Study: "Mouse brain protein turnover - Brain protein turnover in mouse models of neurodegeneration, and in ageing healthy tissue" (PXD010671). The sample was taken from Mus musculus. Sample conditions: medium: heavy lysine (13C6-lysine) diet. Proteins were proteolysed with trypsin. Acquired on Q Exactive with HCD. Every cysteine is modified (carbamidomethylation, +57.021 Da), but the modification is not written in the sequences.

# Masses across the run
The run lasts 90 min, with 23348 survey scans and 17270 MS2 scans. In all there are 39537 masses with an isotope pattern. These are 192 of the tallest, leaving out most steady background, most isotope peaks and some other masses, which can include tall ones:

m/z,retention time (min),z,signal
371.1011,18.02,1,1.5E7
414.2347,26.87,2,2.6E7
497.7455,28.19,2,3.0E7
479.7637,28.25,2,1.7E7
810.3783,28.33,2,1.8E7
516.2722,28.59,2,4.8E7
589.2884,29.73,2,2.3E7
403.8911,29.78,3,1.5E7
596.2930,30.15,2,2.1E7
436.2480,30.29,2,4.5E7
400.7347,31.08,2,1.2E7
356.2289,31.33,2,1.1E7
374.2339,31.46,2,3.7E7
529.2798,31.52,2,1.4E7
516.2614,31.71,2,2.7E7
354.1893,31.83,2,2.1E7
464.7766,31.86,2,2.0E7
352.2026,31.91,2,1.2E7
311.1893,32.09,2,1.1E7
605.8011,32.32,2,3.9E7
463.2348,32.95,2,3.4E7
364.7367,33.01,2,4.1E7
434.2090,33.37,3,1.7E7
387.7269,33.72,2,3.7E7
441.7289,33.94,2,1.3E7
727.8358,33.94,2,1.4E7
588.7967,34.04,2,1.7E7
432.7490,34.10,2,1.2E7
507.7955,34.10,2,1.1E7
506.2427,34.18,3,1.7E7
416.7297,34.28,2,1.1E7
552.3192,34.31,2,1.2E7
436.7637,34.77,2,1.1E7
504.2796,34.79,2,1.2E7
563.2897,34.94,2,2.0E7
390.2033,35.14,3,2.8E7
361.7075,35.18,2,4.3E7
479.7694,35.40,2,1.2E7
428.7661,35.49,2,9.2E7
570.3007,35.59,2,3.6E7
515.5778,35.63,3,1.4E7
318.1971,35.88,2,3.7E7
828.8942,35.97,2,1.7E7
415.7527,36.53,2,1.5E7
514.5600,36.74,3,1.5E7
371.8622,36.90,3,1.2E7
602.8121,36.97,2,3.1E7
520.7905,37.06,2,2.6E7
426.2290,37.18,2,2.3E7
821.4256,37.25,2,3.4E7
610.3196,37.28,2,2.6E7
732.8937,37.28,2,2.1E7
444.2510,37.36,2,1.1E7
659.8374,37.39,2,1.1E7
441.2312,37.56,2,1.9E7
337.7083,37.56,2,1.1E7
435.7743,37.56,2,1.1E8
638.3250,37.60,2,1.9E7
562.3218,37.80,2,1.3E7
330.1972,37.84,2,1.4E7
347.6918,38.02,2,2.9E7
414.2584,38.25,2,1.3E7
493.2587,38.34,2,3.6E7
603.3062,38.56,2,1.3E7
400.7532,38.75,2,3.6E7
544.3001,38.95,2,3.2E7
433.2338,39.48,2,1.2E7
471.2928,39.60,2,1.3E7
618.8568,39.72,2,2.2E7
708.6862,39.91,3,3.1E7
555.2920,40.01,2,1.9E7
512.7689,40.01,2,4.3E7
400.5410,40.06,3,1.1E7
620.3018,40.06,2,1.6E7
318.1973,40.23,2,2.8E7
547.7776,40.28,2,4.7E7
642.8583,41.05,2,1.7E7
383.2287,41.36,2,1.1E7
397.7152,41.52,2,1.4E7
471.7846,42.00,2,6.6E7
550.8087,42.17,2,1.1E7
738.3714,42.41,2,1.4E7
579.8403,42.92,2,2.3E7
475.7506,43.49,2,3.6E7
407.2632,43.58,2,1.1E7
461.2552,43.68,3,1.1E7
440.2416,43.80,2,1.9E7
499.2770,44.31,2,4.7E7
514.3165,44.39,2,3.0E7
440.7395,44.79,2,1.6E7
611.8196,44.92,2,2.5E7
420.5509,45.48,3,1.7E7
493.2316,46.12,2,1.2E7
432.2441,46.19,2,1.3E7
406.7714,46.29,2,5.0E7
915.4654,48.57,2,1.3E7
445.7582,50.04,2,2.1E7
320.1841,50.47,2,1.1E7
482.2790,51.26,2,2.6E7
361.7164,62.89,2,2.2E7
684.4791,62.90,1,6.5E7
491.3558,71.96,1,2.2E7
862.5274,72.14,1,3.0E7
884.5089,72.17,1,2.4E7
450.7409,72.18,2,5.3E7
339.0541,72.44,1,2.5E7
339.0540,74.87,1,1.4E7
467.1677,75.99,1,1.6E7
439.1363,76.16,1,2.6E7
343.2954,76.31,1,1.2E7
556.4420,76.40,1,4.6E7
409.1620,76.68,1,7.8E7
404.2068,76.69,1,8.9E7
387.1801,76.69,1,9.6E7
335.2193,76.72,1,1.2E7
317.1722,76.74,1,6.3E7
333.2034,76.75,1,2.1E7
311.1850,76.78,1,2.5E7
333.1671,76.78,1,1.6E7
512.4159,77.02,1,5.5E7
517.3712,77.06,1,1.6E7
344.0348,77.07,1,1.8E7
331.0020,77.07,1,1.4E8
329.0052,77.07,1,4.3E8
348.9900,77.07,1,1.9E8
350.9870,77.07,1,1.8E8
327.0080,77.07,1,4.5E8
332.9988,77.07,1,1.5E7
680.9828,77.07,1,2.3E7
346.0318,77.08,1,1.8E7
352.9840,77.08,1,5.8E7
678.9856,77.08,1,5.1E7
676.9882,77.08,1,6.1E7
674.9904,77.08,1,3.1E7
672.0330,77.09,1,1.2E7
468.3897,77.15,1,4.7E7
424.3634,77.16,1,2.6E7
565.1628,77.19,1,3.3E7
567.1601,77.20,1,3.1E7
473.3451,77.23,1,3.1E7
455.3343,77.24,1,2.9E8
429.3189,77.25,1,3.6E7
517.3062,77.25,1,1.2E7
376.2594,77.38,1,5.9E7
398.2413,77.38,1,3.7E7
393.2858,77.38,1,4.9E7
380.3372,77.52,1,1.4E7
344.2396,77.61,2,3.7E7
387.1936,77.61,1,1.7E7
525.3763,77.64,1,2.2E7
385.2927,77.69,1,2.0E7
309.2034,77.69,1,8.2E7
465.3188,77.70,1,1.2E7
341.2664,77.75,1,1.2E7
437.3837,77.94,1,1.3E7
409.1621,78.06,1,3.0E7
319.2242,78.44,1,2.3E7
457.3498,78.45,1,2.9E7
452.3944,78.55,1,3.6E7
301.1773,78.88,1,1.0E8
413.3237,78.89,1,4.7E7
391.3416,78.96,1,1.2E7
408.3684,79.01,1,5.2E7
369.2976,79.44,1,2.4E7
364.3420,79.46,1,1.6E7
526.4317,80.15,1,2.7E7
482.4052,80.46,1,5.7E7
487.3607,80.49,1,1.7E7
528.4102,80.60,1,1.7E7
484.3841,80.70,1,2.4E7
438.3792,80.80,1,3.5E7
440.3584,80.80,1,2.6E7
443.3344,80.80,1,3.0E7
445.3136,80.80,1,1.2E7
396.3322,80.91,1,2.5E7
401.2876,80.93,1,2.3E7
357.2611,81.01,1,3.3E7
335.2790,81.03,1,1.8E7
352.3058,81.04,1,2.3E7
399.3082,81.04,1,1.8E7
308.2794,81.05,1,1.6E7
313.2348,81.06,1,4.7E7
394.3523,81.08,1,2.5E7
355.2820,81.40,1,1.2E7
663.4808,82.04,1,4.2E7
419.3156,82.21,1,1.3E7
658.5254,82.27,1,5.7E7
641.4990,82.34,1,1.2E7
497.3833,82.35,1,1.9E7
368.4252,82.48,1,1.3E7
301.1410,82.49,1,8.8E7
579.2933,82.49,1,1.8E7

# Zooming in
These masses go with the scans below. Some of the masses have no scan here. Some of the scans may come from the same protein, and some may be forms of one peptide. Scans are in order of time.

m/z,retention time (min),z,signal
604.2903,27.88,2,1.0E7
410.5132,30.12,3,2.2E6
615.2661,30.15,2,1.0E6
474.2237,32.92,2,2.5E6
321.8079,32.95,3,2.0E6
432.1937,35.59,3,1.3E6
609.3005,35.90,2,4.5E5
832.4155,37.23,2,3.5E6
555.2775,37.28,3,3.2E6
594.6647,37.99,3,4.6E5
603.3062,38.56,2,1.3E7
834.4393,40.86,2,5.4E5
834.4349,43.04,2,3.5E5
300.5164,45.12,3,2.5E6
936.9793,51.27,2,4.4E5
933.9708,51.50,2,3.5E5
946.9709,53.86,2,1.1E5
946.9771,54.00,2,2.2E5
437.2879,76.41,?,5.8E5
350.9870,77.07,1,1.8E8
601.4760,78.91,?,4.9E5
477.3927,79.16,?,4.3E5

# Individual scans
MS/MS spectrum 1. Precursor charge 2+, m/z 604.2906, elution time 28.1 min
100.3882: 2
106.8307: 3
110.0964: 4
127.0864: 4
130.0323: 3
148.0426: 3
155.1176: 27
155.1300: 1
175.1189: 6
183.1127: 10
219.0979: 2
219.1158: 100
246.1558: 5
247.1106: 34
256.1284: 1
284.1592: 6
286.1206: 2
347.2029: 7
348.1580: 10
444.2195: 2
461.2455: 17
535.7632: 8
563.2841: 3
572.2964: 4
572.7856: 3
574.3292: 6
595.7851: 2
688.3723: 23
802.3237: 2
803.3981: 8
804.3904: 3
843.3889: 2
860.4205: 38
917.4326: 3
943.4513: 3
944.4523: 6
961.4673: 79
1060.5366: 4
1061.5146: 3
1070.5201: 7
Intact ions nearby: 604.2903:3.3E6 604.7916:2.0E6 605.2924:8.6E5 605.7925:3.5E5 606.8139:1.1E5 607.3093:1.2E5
Fragment ions:
y1 +R: 175.1189
y2 +A: 246.1558
y3 +T: 347.2029
y4 +N: 461.2455
y5 +I: 574.3292
y6 +N: 688.3723
y7 +D: 803.3981
y8 +G: 860.4205
y9 +T: 961.4673
y10 +V: 1060.5366
b2 +M[Oxidation]V: 247.1106
b3 +T: 348.1580
y4-NH3: 444.2195
y8-NH3: 843.3889
y9-H2O: 943.4513
b2-CH4SO: 183.1127
b3-CH4SO: 284.1592
a2: 219.1158
Sequences that fit: {"M[Oxidation]VTGDNINTAR": 0.99}
From: Plasma membrane calcium-transporting ATPase 2 (Atp2b2, Q9R0K7) (or a close relative)

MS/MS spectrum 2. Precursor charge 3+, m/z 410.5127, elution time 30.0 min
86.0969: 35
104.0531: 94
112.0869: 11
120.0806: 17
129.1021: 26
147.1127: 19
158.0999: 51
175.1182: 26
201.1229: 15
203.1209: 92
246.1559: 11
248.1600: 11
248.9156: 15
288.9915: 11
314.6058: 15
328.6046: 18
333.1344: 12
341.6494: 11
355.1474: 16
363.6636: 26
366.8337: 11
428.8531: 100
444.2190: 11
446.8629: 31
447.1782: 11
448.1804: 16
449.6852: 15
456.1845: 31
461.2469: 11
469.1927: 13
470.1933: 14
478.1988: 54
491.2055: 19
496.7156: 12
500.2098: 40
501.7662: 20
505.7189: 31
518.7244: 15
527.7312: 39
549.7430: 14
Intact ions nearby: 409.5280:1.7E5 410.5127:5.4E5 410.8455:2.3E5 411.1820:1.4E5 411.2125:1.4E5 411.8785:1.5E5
Relative to scan 1, this peptide measures about 21.95 Da heavier. Shared peaks include that scan's y1, y2 and y4.
Fragment ions:
y1 +R: 175.1182
y2 +A: 246.1559
y4 +NT: 461.2469
y8(2+): 449.6852
y9(2+) +T: 500.2098
y10(2+) +V: 549.7430
y10(3+): 366.8337
y4-NH3: 444.2190
y9-H2O(2+): 491.2055
a2: 203.1209
imm L/I: 86.0969
imm M: 104.0531
imm R-NH3: 112.0869
Sequences that fit: {"MVTGDNINTAR with a calcium ion in place of two protons (+37.947 Da); the site is not settled": 0.90}
From: Plasma membrane calcium-transporting ATPase 2 (Atp2b2, Q9R0K7) (or a close relative)

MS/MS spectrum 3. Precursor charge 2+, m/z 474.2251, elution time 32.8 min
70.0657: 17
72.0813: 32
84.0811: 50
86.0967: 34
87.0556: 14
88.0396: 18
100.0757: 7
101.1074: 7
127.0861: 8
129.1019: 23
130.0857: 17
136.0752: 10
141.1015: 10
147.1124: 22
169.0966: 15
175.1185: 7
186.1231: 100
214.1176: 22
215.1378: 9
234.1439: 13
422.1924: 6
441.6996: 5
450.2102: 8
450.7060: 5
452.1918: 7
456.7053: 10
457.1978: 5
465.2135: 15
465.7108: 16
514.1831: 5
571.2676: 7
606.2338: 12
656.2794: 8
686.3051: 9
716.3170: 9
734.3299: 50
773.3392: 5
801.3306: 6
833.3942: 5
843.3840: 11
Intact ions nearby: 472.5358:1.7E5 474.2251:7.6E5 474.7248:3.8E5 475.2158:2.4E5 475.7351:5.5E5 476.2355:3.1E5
Fragment ions:
y1 +K: 147.1124
y2 +S: 234.1439
y5 +D[Cation:Na]SI: 571.2676
y6 +Y: 734.3299
y7 +V: 833.3942
b2 +NV: 214.1176
b4 +YD[Cation:Na]: 514.1831
b7 +SIS: 801.3306
y1-H2O: 129.1019
y1-NH3: 130.0857
y6-H2O: 716.3170
a1: 87.0556
a2: 186.1231
a7: 773.3392
precursor-H2O(2+): 465.2135
precursor-NH3(2+): 465.7108
imm V: 72.0813
imm K-NH3: 84.0811
imm L/I: 86.0967
imm K: 101.1074
imm Y: 136.0752
Sequences that fit: {"NVYDSISK with a sodium ion in place of a proton (+21.982 Da) (unlocalised)": 0.90}
From: Plasma membrane calcium-transporting ATPase 2 (Atp2b2, Q9R0K7) (or a close relative)

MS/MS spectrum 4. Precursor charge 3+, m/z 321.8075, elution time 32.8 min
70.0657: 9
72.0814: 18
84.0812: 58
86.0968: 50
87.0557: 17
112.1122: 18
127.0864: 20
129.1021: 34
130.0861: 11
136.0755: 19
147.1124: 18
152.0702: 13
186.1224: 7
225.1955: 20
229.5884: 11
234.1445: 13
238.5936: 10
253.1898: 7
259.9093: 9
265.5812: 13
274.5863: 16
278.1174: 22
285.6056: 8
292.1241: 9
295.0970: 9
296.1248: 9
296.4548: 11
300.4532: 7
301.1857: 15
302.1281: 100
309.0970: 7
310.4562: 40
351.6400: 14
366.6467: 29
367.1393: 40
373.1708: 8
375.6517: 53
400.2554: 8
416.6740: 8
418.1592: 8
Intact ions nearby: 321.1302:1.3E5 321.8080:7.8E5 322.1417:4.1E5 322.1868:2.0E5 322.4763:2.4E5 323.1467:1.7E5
Fragment ions:
y1 +K: 147.1124
y2 +S: 234.1445
y6(2+): 375.6517
y1-H2O: 129.1021
y1-NH3: 130.0861
y5-NH3(2+): 285.6056
y6-H2O(2+): 366.6467
y6-NH3(2+): 367.1393
y7-NH3(2+): 416.6740
a1: 87.0557
a2: 186.1224
imm V: 72.0814
imm K-NH3: 84.0812
imm L/I: 86.0968
imm Y: 136.0755
Sequences that fit: {"NVYDSISK and a calcium ion in place of two protons (+37.947 Da), position not fixed by the fragments": 0.30}
From: Plasma membrane calcium-transporting ATPase 2 (Atp2b2, Q9R0K7) (or a close relative), if the peptide is right

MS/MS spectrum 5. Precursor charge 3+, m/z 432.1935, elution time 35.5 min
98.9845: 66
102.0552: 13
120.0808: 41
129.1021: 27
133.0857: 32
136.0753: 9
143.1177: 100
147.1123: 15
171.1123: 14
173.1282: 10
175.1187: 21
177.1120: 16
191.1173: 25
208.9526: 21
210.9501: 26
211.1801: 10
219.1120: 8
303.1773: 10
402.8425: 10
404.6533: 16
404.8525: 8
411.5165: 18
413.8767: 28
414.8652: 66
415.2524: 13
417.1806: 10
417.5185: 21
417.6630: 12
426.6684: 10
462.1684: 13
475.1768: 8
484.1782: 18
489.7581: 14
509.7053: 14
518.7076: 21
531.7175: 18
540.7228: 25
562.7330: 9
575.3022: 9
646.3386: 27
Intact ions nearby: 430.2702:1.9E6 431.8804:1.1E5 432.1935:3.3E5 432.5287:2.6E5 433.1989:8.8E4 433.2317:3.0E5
Fragment ions:
y1 +R: 175.1187
y2 +Q: 303.1773
y9(2+): 562.7330
b2 +GI: 171.1123
a2: 143.1177
imm E: 102.0552
Sequences that fit: {"GIIDSTHTEQR and a calcium ion in place of two protons (+37.947 Da), position not fixed by the fragments": 0.25}
From: Plasma membrane calcium-transporting ATPase 2 (Atp2b2, Q9R0K7), if the peptide is right

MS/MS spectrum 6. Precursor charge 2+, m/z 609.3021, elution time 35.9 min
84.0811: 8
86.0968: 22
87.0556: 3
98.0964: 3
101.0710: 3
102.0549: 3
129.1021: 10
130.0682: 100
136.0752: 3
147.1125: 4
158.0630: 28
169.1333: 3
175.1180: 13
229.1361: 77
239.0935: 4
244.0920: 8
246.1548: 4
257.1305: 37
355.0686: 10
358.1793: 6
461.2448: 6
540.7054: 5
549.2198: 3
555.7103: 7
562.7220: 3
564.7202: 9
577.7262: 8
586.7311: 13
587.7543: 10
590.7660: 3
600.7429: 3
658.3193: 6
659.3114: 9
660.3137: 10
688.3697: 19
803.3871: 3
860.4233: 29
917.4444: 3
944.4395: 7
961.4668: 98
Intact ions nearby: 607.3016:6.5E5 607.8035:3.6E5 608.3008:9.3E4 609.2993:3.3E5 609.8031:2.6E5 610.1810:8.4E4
Compared with scan 1, this peptide measures about 10.02 Da heavier. The peaks in common include scan 1's y1, y2, y4, y6, y8 and y9. Moved by the same mass: that scan's b2 to 257.1305, b3 to 358.1793.
Fragment ions:
y1 +R: 175.1180
y2 +A: 246.1548
y4 +NT: 461.2448
y6 +NI: 688.3697
y8 +GD: 860.4233
y9 +T: 961.4668
b1 +[Delta:H(2)C(2)]-M: 158.0630
b2 +V: 257.1305
b3 +T: 358.1793
y9-NH3: 944.4395
a1: 130.0682
a2: 229.1361
imm L/I: 86.0968
imm N: 87.0556
Sequences that fit: {"[Delta:H(2)C(2)]-MVTGDNINTAR": 0.85}
From: Plasma membrane calcium-transporting ATPase 2 (Atp2b2, Q9R0K7) (or a close relative)

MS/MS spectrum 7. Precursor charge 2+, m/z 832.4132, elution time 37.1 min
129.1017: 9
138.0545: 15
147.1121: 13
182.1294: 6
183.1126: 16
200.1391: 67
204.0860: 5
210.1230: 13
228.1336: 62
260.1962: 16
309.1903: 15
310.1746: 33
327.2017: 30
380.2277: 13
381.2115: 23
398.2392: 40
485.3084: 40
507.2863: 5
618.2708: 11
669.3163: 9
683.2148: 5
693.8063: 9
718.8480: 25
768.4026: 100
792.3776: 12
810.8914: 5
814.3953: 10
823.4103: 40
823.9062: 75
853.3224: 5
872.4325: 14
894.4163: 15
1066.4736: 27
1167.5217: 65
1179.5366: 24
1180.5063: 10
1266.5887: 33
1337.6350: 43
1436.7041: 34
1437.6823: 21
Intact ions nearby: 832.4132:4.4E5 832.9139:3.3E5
Fragment ions:
y1 +K: 147.1121
y2 +L: 260.1962
y5 +GPA: 485.3084
y11: 1066.4736
y12 +T: 1167.5217
y13 +V: 1266.5887
y14 +A: 1337.6350
y14(2+): 669.3163
y15 +V: 1436.7041
y15(2+): 718.8480
b2 +QV: 228.1336
b3 +V: 327.2017
b4 +A: 398.2392
b8: 792.3776
y1-H2O: 129.1017
b2-H2O: 210.1230
b3-H2O: 309.1903
b3-NH3: 310.1746
b4-H2O: 380.2277
b4-NH3: 381.2115
a2: 200.1391
precursor-H2O(2+): 823.4103
precursor-NH3(2+): 823.9062
Sequences that fit: {"QVVAVTGDGTNDGPALK plus a sodium ion in place of a proton (+21.982 Da), site not determined": 0.90}
From: Plasma membrane calcium-transporting ATPase 2 (Atp2b2, Q9R0K7) (or a close relative)

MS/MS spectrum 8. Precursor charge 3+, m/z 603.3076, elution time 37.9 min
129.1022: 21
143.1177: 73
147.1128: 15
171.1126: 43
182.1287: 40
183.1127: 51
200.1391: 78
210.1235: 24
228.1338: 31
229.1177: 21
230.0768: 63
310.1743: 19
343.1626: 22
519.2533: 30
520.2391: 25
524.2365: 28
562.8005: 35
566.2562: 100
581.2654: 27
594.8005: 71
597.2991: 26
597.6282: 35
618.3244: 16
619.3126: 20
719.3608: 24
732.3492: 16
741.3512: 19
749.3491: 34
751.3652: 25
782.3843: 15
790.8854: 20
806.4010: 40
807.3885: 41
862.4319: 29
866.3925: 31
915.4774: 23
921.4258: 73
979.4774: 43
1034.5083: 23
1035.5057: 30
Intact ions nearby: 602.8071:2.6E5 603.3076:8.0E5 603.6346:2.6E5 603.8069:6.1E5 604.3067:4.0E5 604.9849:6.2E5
Fragment ions:
y1 +K: 147.1128
y15(2+): 741.3512
y16(2+) +V: 790.8854
b2 +QV: 228.1338
y1-H2O: 129.1022
y15-H2O(2+): 732.3492
y16-NH3(2+): 782.3843
b2-H2O: 210.1235
b3-NH3: 310.1743
a2: 200.1391
precursor-H2O(3+): 597.2991
precursor-NH3(3+): 597.6282
Sequences that fit: {"QVVAVTGDGTNDGPALKK with a potassium ion in place of a proton (+37.956 Da); the site is not settled": 0.40}
From: Plasma membrane calcium-transporting ATPase 2 (Atp2b2, Q9R0K7) (or a close relative), if the peptide is right

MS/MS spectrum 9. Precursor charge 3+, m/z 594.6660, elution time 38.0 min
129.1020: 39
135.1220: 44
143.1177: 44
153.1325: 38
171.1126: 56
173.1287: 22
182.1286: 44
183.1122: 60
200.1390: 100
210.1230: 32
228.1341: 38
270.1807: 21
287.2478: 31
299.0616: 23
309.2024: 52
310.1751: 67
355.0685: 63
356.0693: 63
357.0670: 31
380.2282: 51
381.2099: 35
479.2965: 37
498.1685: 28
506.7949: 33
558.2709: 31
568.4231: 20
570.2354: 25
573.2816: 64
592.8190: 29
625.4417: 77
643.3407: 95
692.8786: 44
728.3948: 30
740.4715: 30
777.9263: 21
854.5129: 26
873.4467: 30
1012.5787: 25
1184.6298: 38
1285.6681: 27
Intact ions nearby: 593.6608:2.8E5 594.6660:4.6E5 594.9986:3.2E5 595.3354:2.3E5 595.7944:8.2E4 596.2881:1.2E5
Against scan 7, this peptide measures about 118.16 Da heavier. Recurring here: scan 7's b2. Shifted by that mass, divided by the ion's charge: scan 7's y11 to 1184.6298 (y12 here), y12 to 1285.6681 (y13 here), y14(2+) to 728.3948 (y15(2+) here), y15(2+) to 777.9263 (y16(2+) here).
Fragment ions:
y1 +K[Label:13C(6)]: 153.1325
y2 +K[Label:13C(6)]: 287.2478
y5 +PAL: 568.4231
y6 +G: 625.4417
y7 +D: 740.4715
y8 +N: 854.5129
y10 +GT: 1012.5787
y10(2+): 506.7949
y12 +GD: 1184.6298
y12(2+): 592.8190
y13 +T: 1285.6681
y13(2+): 643.3407
y14(2+) +V: 692.8786
y15(2+) +A: 728.3948
y16(2+) +V: 777.9263
b2 +QV: 228.1341
y1-H2O: 135.1220
b2-H2O: 210.1230
b3-NH3: 310.1751
b4-H2O: 380.2282
b4-NH3: 381.2099
b5-H2O: 479.2965
a2: 200.1390
internal-VA-CO: 143.1177
internal-VA: 171.1126
internal-VVA: 270.1807
Sequences that fit: {"QVVAVTGDGTNDGPALK[Label:13C(6)]K[Label:13C(6)]": 0.99}
From: Plasma membrane calcium-transporting ATPase 2 (Atp2b2, Q9R0K7) (or a close relative)

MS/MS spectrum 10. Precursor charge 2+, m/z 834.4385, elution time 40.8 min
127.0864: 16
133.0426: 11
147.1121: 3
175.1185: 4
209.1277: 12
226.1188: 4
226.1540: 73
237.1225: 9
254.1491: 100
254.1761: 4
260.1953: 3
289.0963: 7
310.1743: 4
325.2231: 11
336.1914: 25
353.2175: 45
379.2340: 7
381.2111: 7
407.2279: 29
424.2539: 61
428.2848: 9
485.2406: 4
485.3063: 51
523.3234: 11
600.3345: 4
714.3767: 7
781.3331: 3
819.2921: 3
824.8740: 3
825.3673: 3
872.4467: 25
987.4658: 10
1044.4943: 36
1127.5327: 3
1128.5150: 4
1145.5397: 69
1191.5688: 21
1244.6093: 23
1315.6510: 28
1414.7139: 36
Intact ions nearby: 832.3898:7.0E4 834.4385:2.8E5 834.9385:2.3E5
Compared with scan 7, this peptide measures about 4.05 Da heavier. The peaks in common include scan 7's y1, y2 and y5.
Fragment ions:
y1 +K: 147.1121
y2 +L: 260.1953
y4 +PA: 428.2848
y5 +G: 485.3063
y6 +D: 600.3345
y7 +N: 714.3767
y9 +GT: 872.4467
y10 +D: 987.4658
y11 +G: 1044.4943
y12 +T: 1145.5397
y13 +V: 1244.6093
y14 +A: 1315.6510
y15 +V: 1414.7139
b2 +[Delta:H(2)C(2)]-QV: 254.1491
b3 +V: 353.2175
b4 +A: 424.2539
b5 +V: 523.3234
y12-H2O: 1127.5327
y12-NH3: 1128.5150
b2-NH3: 237.1225
b3-NH3: 336.1914
b4-NH3: 407.2279
a1: 127.0864
a2: 226.1540
a3: 325.2231
internal-GPA: 226.1188
Sequences that fit: {"[Delta:H(2)C(2)]-QVVAVTGDGTNDGPALK": 0.80}
From: Plasma membrane calcium-transporting ATPase 2 (Atp2b2, Q9R0K7) (or a close relative), if the peptide is right

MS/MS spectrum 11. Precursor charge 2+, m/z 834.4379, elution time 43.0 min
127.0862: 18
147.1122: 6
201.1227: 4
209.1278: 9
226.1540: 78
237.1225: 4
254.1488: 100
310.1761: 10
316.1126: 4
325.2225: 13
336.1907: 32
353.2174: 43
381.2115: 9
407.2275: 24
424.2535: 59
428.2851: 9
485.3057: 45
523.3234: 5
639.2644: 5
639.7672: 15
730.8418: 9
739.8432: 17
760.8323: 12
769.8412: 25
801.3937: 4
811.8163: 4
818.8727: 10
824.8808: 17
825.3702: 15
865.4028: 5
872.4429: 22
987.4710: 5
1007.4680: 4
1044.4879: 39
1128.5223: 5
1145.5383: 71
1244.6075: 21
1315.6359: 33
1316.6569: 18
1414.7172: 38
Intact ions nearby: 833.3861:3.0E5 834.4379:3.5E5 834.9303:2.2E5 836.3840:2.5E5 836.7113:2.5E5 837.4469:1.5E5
Fragment ions:
y1 +K: 147.1122
y4 +PAL: 428.2851
y5 +G: 485.3057
y9: 872.4429
y10 +D: 987.4710
y11 +G: 1044.4879
y12 +T: 1145.5383
y13 +V: 1244.6075
y14 +A: 1315.6359
y15 +V: 1414.7172
b2 +[Delta:H(2)C(2)]-QV: 254.1488
b3 +V: 353.2174
b4 +A: 424.2535
b5 +V: 523.3234
y12-NH3: 1128.5223
b2-NH3: 237.1225
b3-NH3: 336.1907
b4-NH3: 407.2275
a1: 127.0862
a2: 226.1540
a3: 325.2225
internal-VT: 201.1227
Sequences that fit: {"[Delta:H(2)C(2)]-QVVAVTGDGTNDGPALK": 0.80}
From: Plasma membrane calcium-transporting ATPase 2 (Atp2b2, Q9R0K7) (or a close relative), if the peptide is right

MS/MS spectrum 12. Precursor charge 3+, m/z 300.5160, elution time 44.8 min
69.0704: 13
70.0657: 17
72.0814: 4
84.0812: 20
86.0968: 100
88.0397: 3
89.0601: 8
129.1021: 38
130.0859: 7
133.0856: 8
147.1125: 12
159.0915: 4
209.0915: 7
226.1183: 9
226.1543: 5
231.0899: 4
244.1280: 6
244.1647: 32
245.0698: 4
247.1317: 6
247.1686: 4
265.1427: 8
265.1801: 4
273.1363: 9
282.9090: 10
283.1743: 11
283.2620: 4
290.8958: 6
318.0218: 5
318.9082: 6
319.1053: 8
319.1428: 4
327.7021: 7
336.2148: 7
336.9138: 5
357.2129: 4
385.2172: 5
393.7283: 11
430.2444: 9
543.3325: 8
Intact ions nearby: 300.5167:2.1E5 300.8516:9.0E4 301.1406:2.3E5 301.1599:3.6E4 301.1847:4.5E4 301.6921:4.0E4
Fragment ions:
y1 +K: 147.1125
y2 +P: 244.1647
y3 +W: 430.2444
y4 +I: 543.3325
y5(2+) +K: 336.2148
y6(2+) +D: 393.7283
b3 +IDK: 357.2129
y1-H2O: 129.1021
y1-NH3: 130.0859
y2-H2O: 226.1543
y5-NH3(2+): 327.7021
y6-NH3(2+): 385.2172
internal-DK: 244.1280
imm P: 70.0657
imm K-NH3: 84.0812
imm L/I: 86.0968
imm D: 88.0397
imm W: 159.0915
Sequences that fit: {"IDKIWPK": 0.50, "LDKIWPK": 0.50}
From: Plasma membrane calcium-transporting ATPase 2 (Atp2b2, Q9R0K7) (or a close relative)

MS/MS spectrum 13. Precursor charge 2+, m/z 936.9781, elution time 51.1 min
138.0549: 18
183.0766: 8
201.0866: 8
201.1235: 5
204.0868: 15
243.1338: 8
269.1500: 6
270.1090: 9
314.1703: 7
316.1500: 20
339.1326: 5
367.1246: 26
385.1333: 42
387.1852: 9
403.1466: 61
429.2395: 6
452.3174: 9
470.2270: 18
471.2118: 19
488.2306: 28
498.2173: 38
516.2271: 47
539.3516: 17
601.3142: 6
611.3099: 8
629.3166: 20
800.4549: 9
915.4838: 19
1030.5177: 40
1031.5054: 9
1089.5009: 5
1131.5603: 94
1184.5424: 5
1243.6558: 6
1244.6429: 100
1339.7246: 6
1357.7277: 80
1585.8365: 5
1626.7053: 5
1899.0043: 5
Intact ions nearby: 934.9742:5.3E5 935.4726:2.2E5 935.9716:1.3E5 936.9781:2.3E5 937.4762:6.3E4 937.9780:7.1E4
Fragment ions:
y4: 452.3174
y5 +S: 539.3516
y7 +NF: 800.4549
y8 +D: 915.4838
y9 +D: 1030.5177
y10 +T: 1131.5603
y11 +L: 1244.6429
y12 +I: 1357.7277
y14 +DI: 1585.8365
b2 +EA: 201.0866
b4 +SD: 403.1466
b5 +I: 516.2271
b6 +I: 629.3166
y12-H2O: 1339.7246
b2-H2O: 183.0766
b3-H2O: 270.1090
b4-H2O: 385.1333
b5-H2O: 498.2173
b6-H2O: 611.3099
a5: 488.2306
a6: 601.3142
internal-SI: 201.1235
internal-SDI: 316.1500
internal-ASDI: 387.1852
Sequences that fit: {"EASDIILTDDNFSSIVK[Label:13C(6)]": 0.99}
From: Plasma membrane calcium-transporting ATPase 2 (Atp2b2, Q9R0K7)

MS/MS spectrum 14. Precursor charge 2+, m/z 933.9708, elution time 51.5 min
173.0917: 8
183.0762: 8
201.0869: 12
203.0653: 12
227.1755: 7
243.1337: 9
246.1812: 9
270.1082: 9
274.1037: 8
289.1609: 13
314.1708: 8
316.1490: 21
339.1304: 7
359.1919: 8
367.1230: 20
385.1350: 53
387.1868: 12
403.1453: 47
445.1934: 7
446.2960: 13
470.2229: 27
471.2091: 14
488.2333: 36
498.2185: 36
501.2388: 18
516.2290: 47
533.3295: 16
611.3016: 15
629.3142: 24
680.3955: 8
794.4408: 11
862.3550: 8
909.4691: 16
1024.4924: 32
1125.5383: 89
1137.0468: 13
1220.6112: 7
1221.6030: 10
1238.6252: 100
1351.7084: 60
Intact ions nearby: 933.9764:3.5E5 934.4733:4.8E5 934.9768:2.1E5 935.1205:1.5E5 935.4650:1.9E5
Compared with scan 13, the neutral mass is about 6.01 Da lighter. Shared peaks include that scan's b2, b4, b5 and b6. Moved by the same mass: that scan's y4 to 446.2960, y5 to 533.3295, y7 to 794.4408, y8 to 909.4691, y9 to 1024.4924.
Fragment ions:
y2 +VK: 246.1812
y4 +SI: 446.2960
y5 +S: 533.3295
y6 +F: 680.3955
y7 +N: 794.4408
y8 +D: 909.4691
y9 +D: 1024.4924
y10 +T: 1125.5383
y11 +L: 1238.6252
y12 +I: 1351.7084
b2 +EA: 201.0869
b4 +SD: 403.1453
b5 +I: 516.2290
b6 +I: 629.3142
y11-H2O: 1220.6112
y11-NH3: 1221.6030
b2-H2O: 183.0762
b3-H2O: 270.1082
b4-H2O: 385.1350
b5-H2O: 498.2185
b6-H2O: 611.3016
a2: 173.0917
a5: 488.2333
internal-SD: 203.0653
internal-II: 227.1755
internal-ASD: 274.1037
internal-SDI: 316.1490
internal-ASDI: 387.1868
internal-LTDD: 445.1934
Sequences that fit: {"EASDIILTDDNFSSIVK": 0.99}
From: Plasma membrane calcium-transporting ATPase 2 (Atp2b2, Q9R0K7)

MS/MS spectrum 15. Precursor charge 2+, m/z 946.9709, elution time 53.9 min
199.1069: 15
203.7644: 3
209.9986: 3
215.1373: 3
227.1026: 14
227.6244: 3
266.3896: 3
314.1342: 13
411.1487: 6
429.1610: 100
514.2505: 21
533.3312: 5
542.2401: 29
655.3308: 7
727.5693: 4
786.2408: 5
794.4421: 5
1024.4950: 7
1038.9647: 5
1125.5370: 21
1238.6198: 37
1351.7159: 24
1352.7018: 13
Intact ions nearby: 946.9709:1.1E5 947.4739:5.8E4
Against scan 14, this peptide measures about 26.00 Da heavier. Shared peaks include scan 14's y5, y7, y9, y10, y11 and y12. Shifted by that mass: that scan's b5 to 542.2401.
Fragment ions:
y5: 533.3312
y7 +NF: 794.4421
y9 +DD: 1024.4950
y10 +T: 1125.5370
y11 +L: 1238.6198
y12 +I: 1351.7159
b2 +[Delta:H(2)C(2)]-EA: 227.1026
b3 +S: 314.1342
b4 +D: 429.1610
b5 +I: 542.2401
b6 +I: 655.3308
b4-H2O: 411.1487
a2: 199.1069
a5: 514.2505
internal-LT: 215.1373
Sequences that fit: {"[Delta:H(2)C(2)]-EASDIILTDDNFSSIVK": 0.90}
From: Plasma membrane calcium-transporting ATPase 2 (Atp2b2, Q9R0K7)

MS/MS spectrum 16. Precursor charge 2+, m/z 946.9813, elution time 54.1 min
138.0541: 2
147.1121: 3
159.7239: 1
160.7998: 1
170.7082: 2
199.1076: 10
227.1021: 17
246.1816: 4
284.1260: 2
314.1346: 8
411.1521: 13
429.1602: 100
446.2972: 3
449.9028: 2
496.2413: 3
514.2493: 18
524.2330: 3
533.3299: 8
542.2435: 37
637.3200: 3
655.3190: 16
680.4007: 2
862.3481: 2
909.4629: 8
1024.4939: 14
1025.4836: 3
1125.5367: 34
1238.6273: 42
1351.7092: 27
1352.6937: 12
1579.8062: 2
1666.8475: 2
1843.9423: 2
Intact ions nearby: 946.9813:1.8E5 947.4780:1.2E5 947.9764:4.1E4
Same precursor as scan 15 and at about the same time. The peaks in common include that scan's b4, b5, b6, y5, y9, y10, y11 and y12.
Fragment ions:
y1 +K: 147.1121
y2 +V: 246.1816
y4 +SI: 446.2972
y5 +S: 533.3299
y6 +F: 680.4007
y8 +DN: 909.4629
y9 +D: 1024.4939
y10 +T: 1125.5367
y11 +L: 1238.6273
y12 +I: 1351.7092
y14 +DI: 1579.8062
y15 +S: 1666.8475
b2 +[Delta:H(2)C(2)]-EA: 227.1021
b3 +S: 314.1346
b4 +D: 429.1602
b5 +I: 542.2435
b6 +I: 655.3190
b4-H2O: 411.1521
b5-H2O: 524.2330
b6-H2O: 637.3200
a2: 199.1076
a5: 514.2493
Sequences that fit: {"[Delta:H(2)C(2)]-EASDIILTDDNFSSIVK": 0.90}
From: Plasma membrane calcium-transporting ATPase 2 (Atp2b2, Q9R0K7)

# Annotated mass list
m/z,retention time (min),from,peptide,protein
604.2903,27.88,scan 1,M[Oxidation]VTGDNINTAR,Atp2b2 (or a close relative)
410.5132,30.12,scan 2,MVTGDNINTAR with a calcium ion in place of two protons (+37.947 Da) (unlocalised),Atp2b2 (or a close relative)
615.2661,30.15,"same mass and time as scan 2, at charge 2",MVTGDNINTAR with a calcium ion in place of two protons (+37.947 Da) (unlocalised),Atp2b2 (or a close relative)
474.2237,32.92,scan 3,NVYDSISK + a sodium ion in place of a proton (+21.982 Da) (site open),Atp2b2 (or a close relative)
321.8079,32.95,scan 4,"NVYDSISK plus a calcium ion in place of two protons (+37.947 Da), site not determined (only a guess)","Atp2b2 (or a close relative), if the peptide is right"
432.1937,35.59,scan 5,GIIDSTHTEQR + a calcium ion in place of two protons (+37.947 Da) (site open) (only a guess),"Atp2b2, if the peptide is right"
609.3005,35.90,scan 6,[Delta:H(2)C(2)]-MVTGDNINTAR,Atp2b2 (or a close relative)
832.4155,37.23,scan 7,"QVVAVTGDGTNDGPALK and a sodium ion in place of a proton (+21.982 Da), position not fixed by the fragments",Atp2b2 (or a close relative)
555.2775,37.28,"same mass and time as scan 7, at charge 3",QVVAVTGDGTNDGPALK with a sodium ion in place of a proton (+21.982 Da); the site is not settled,Atp2b2 (or a close relative)
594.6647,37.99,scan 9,QVVAVTGDGTNDGPALK[Label:13C(6)]K[Label:13C(6)],Atp2b2 (or a close relative)
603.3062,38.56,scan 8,QVVAVTGDGTNDGPALKK with a potassium ion in place of a proton (+37.956 Da); the site is not settled (only a guess),"Atp2b2 (or a close relative), if the peptide is right"
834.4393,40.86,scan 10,[Delta:H(2)C(2)]-QVVAVTGDGTNDGPALK (uncertain),"Atp2b2 (or a close relative), if the peptide is right"
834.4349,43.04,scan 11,[Delta:H(2)C(2)]-QVVAVTGDGTNDGPALK (uncertain),"Atp2b2 (or a close relative), if the peptide is right"
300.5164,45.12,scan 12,IDKIWPK (I or L uncertain),Atp2b2 (or a close relative)
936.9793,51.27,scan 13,EASDIILTDDNFSSIVK[Label:13C(6)],Atp2b2
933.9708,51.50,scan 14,EASDIILTDDNFSSIVK,Atp2b2
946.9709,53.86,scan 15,[Delta:H(2)C(2)]-EASDIILTDDNFSSIVK,Atp2b2
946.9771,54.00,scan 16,[Delta:H(2)C(2)]-EASDIILTDDNFSSIVK,Atp2b2
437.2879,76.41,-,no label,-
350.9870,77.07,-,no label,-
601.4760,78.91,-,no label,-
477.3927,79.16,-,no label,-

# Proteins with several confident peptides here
- Scans 1, 2, 3, 6, 7, 9, 12, 13, 14, 15 and 16: 6 peptides of Plasma membrane calcium-transporting ATPase 2 (Atp2b2, Q9R0K7). These scans cover residues 684-694, 733-739, 768-785, 802-818 and 825-832 of its 1198 residues. 5 of the peptides could also come from a close relative. Scans 4, 5, 8, 10 and 11 may belong here too.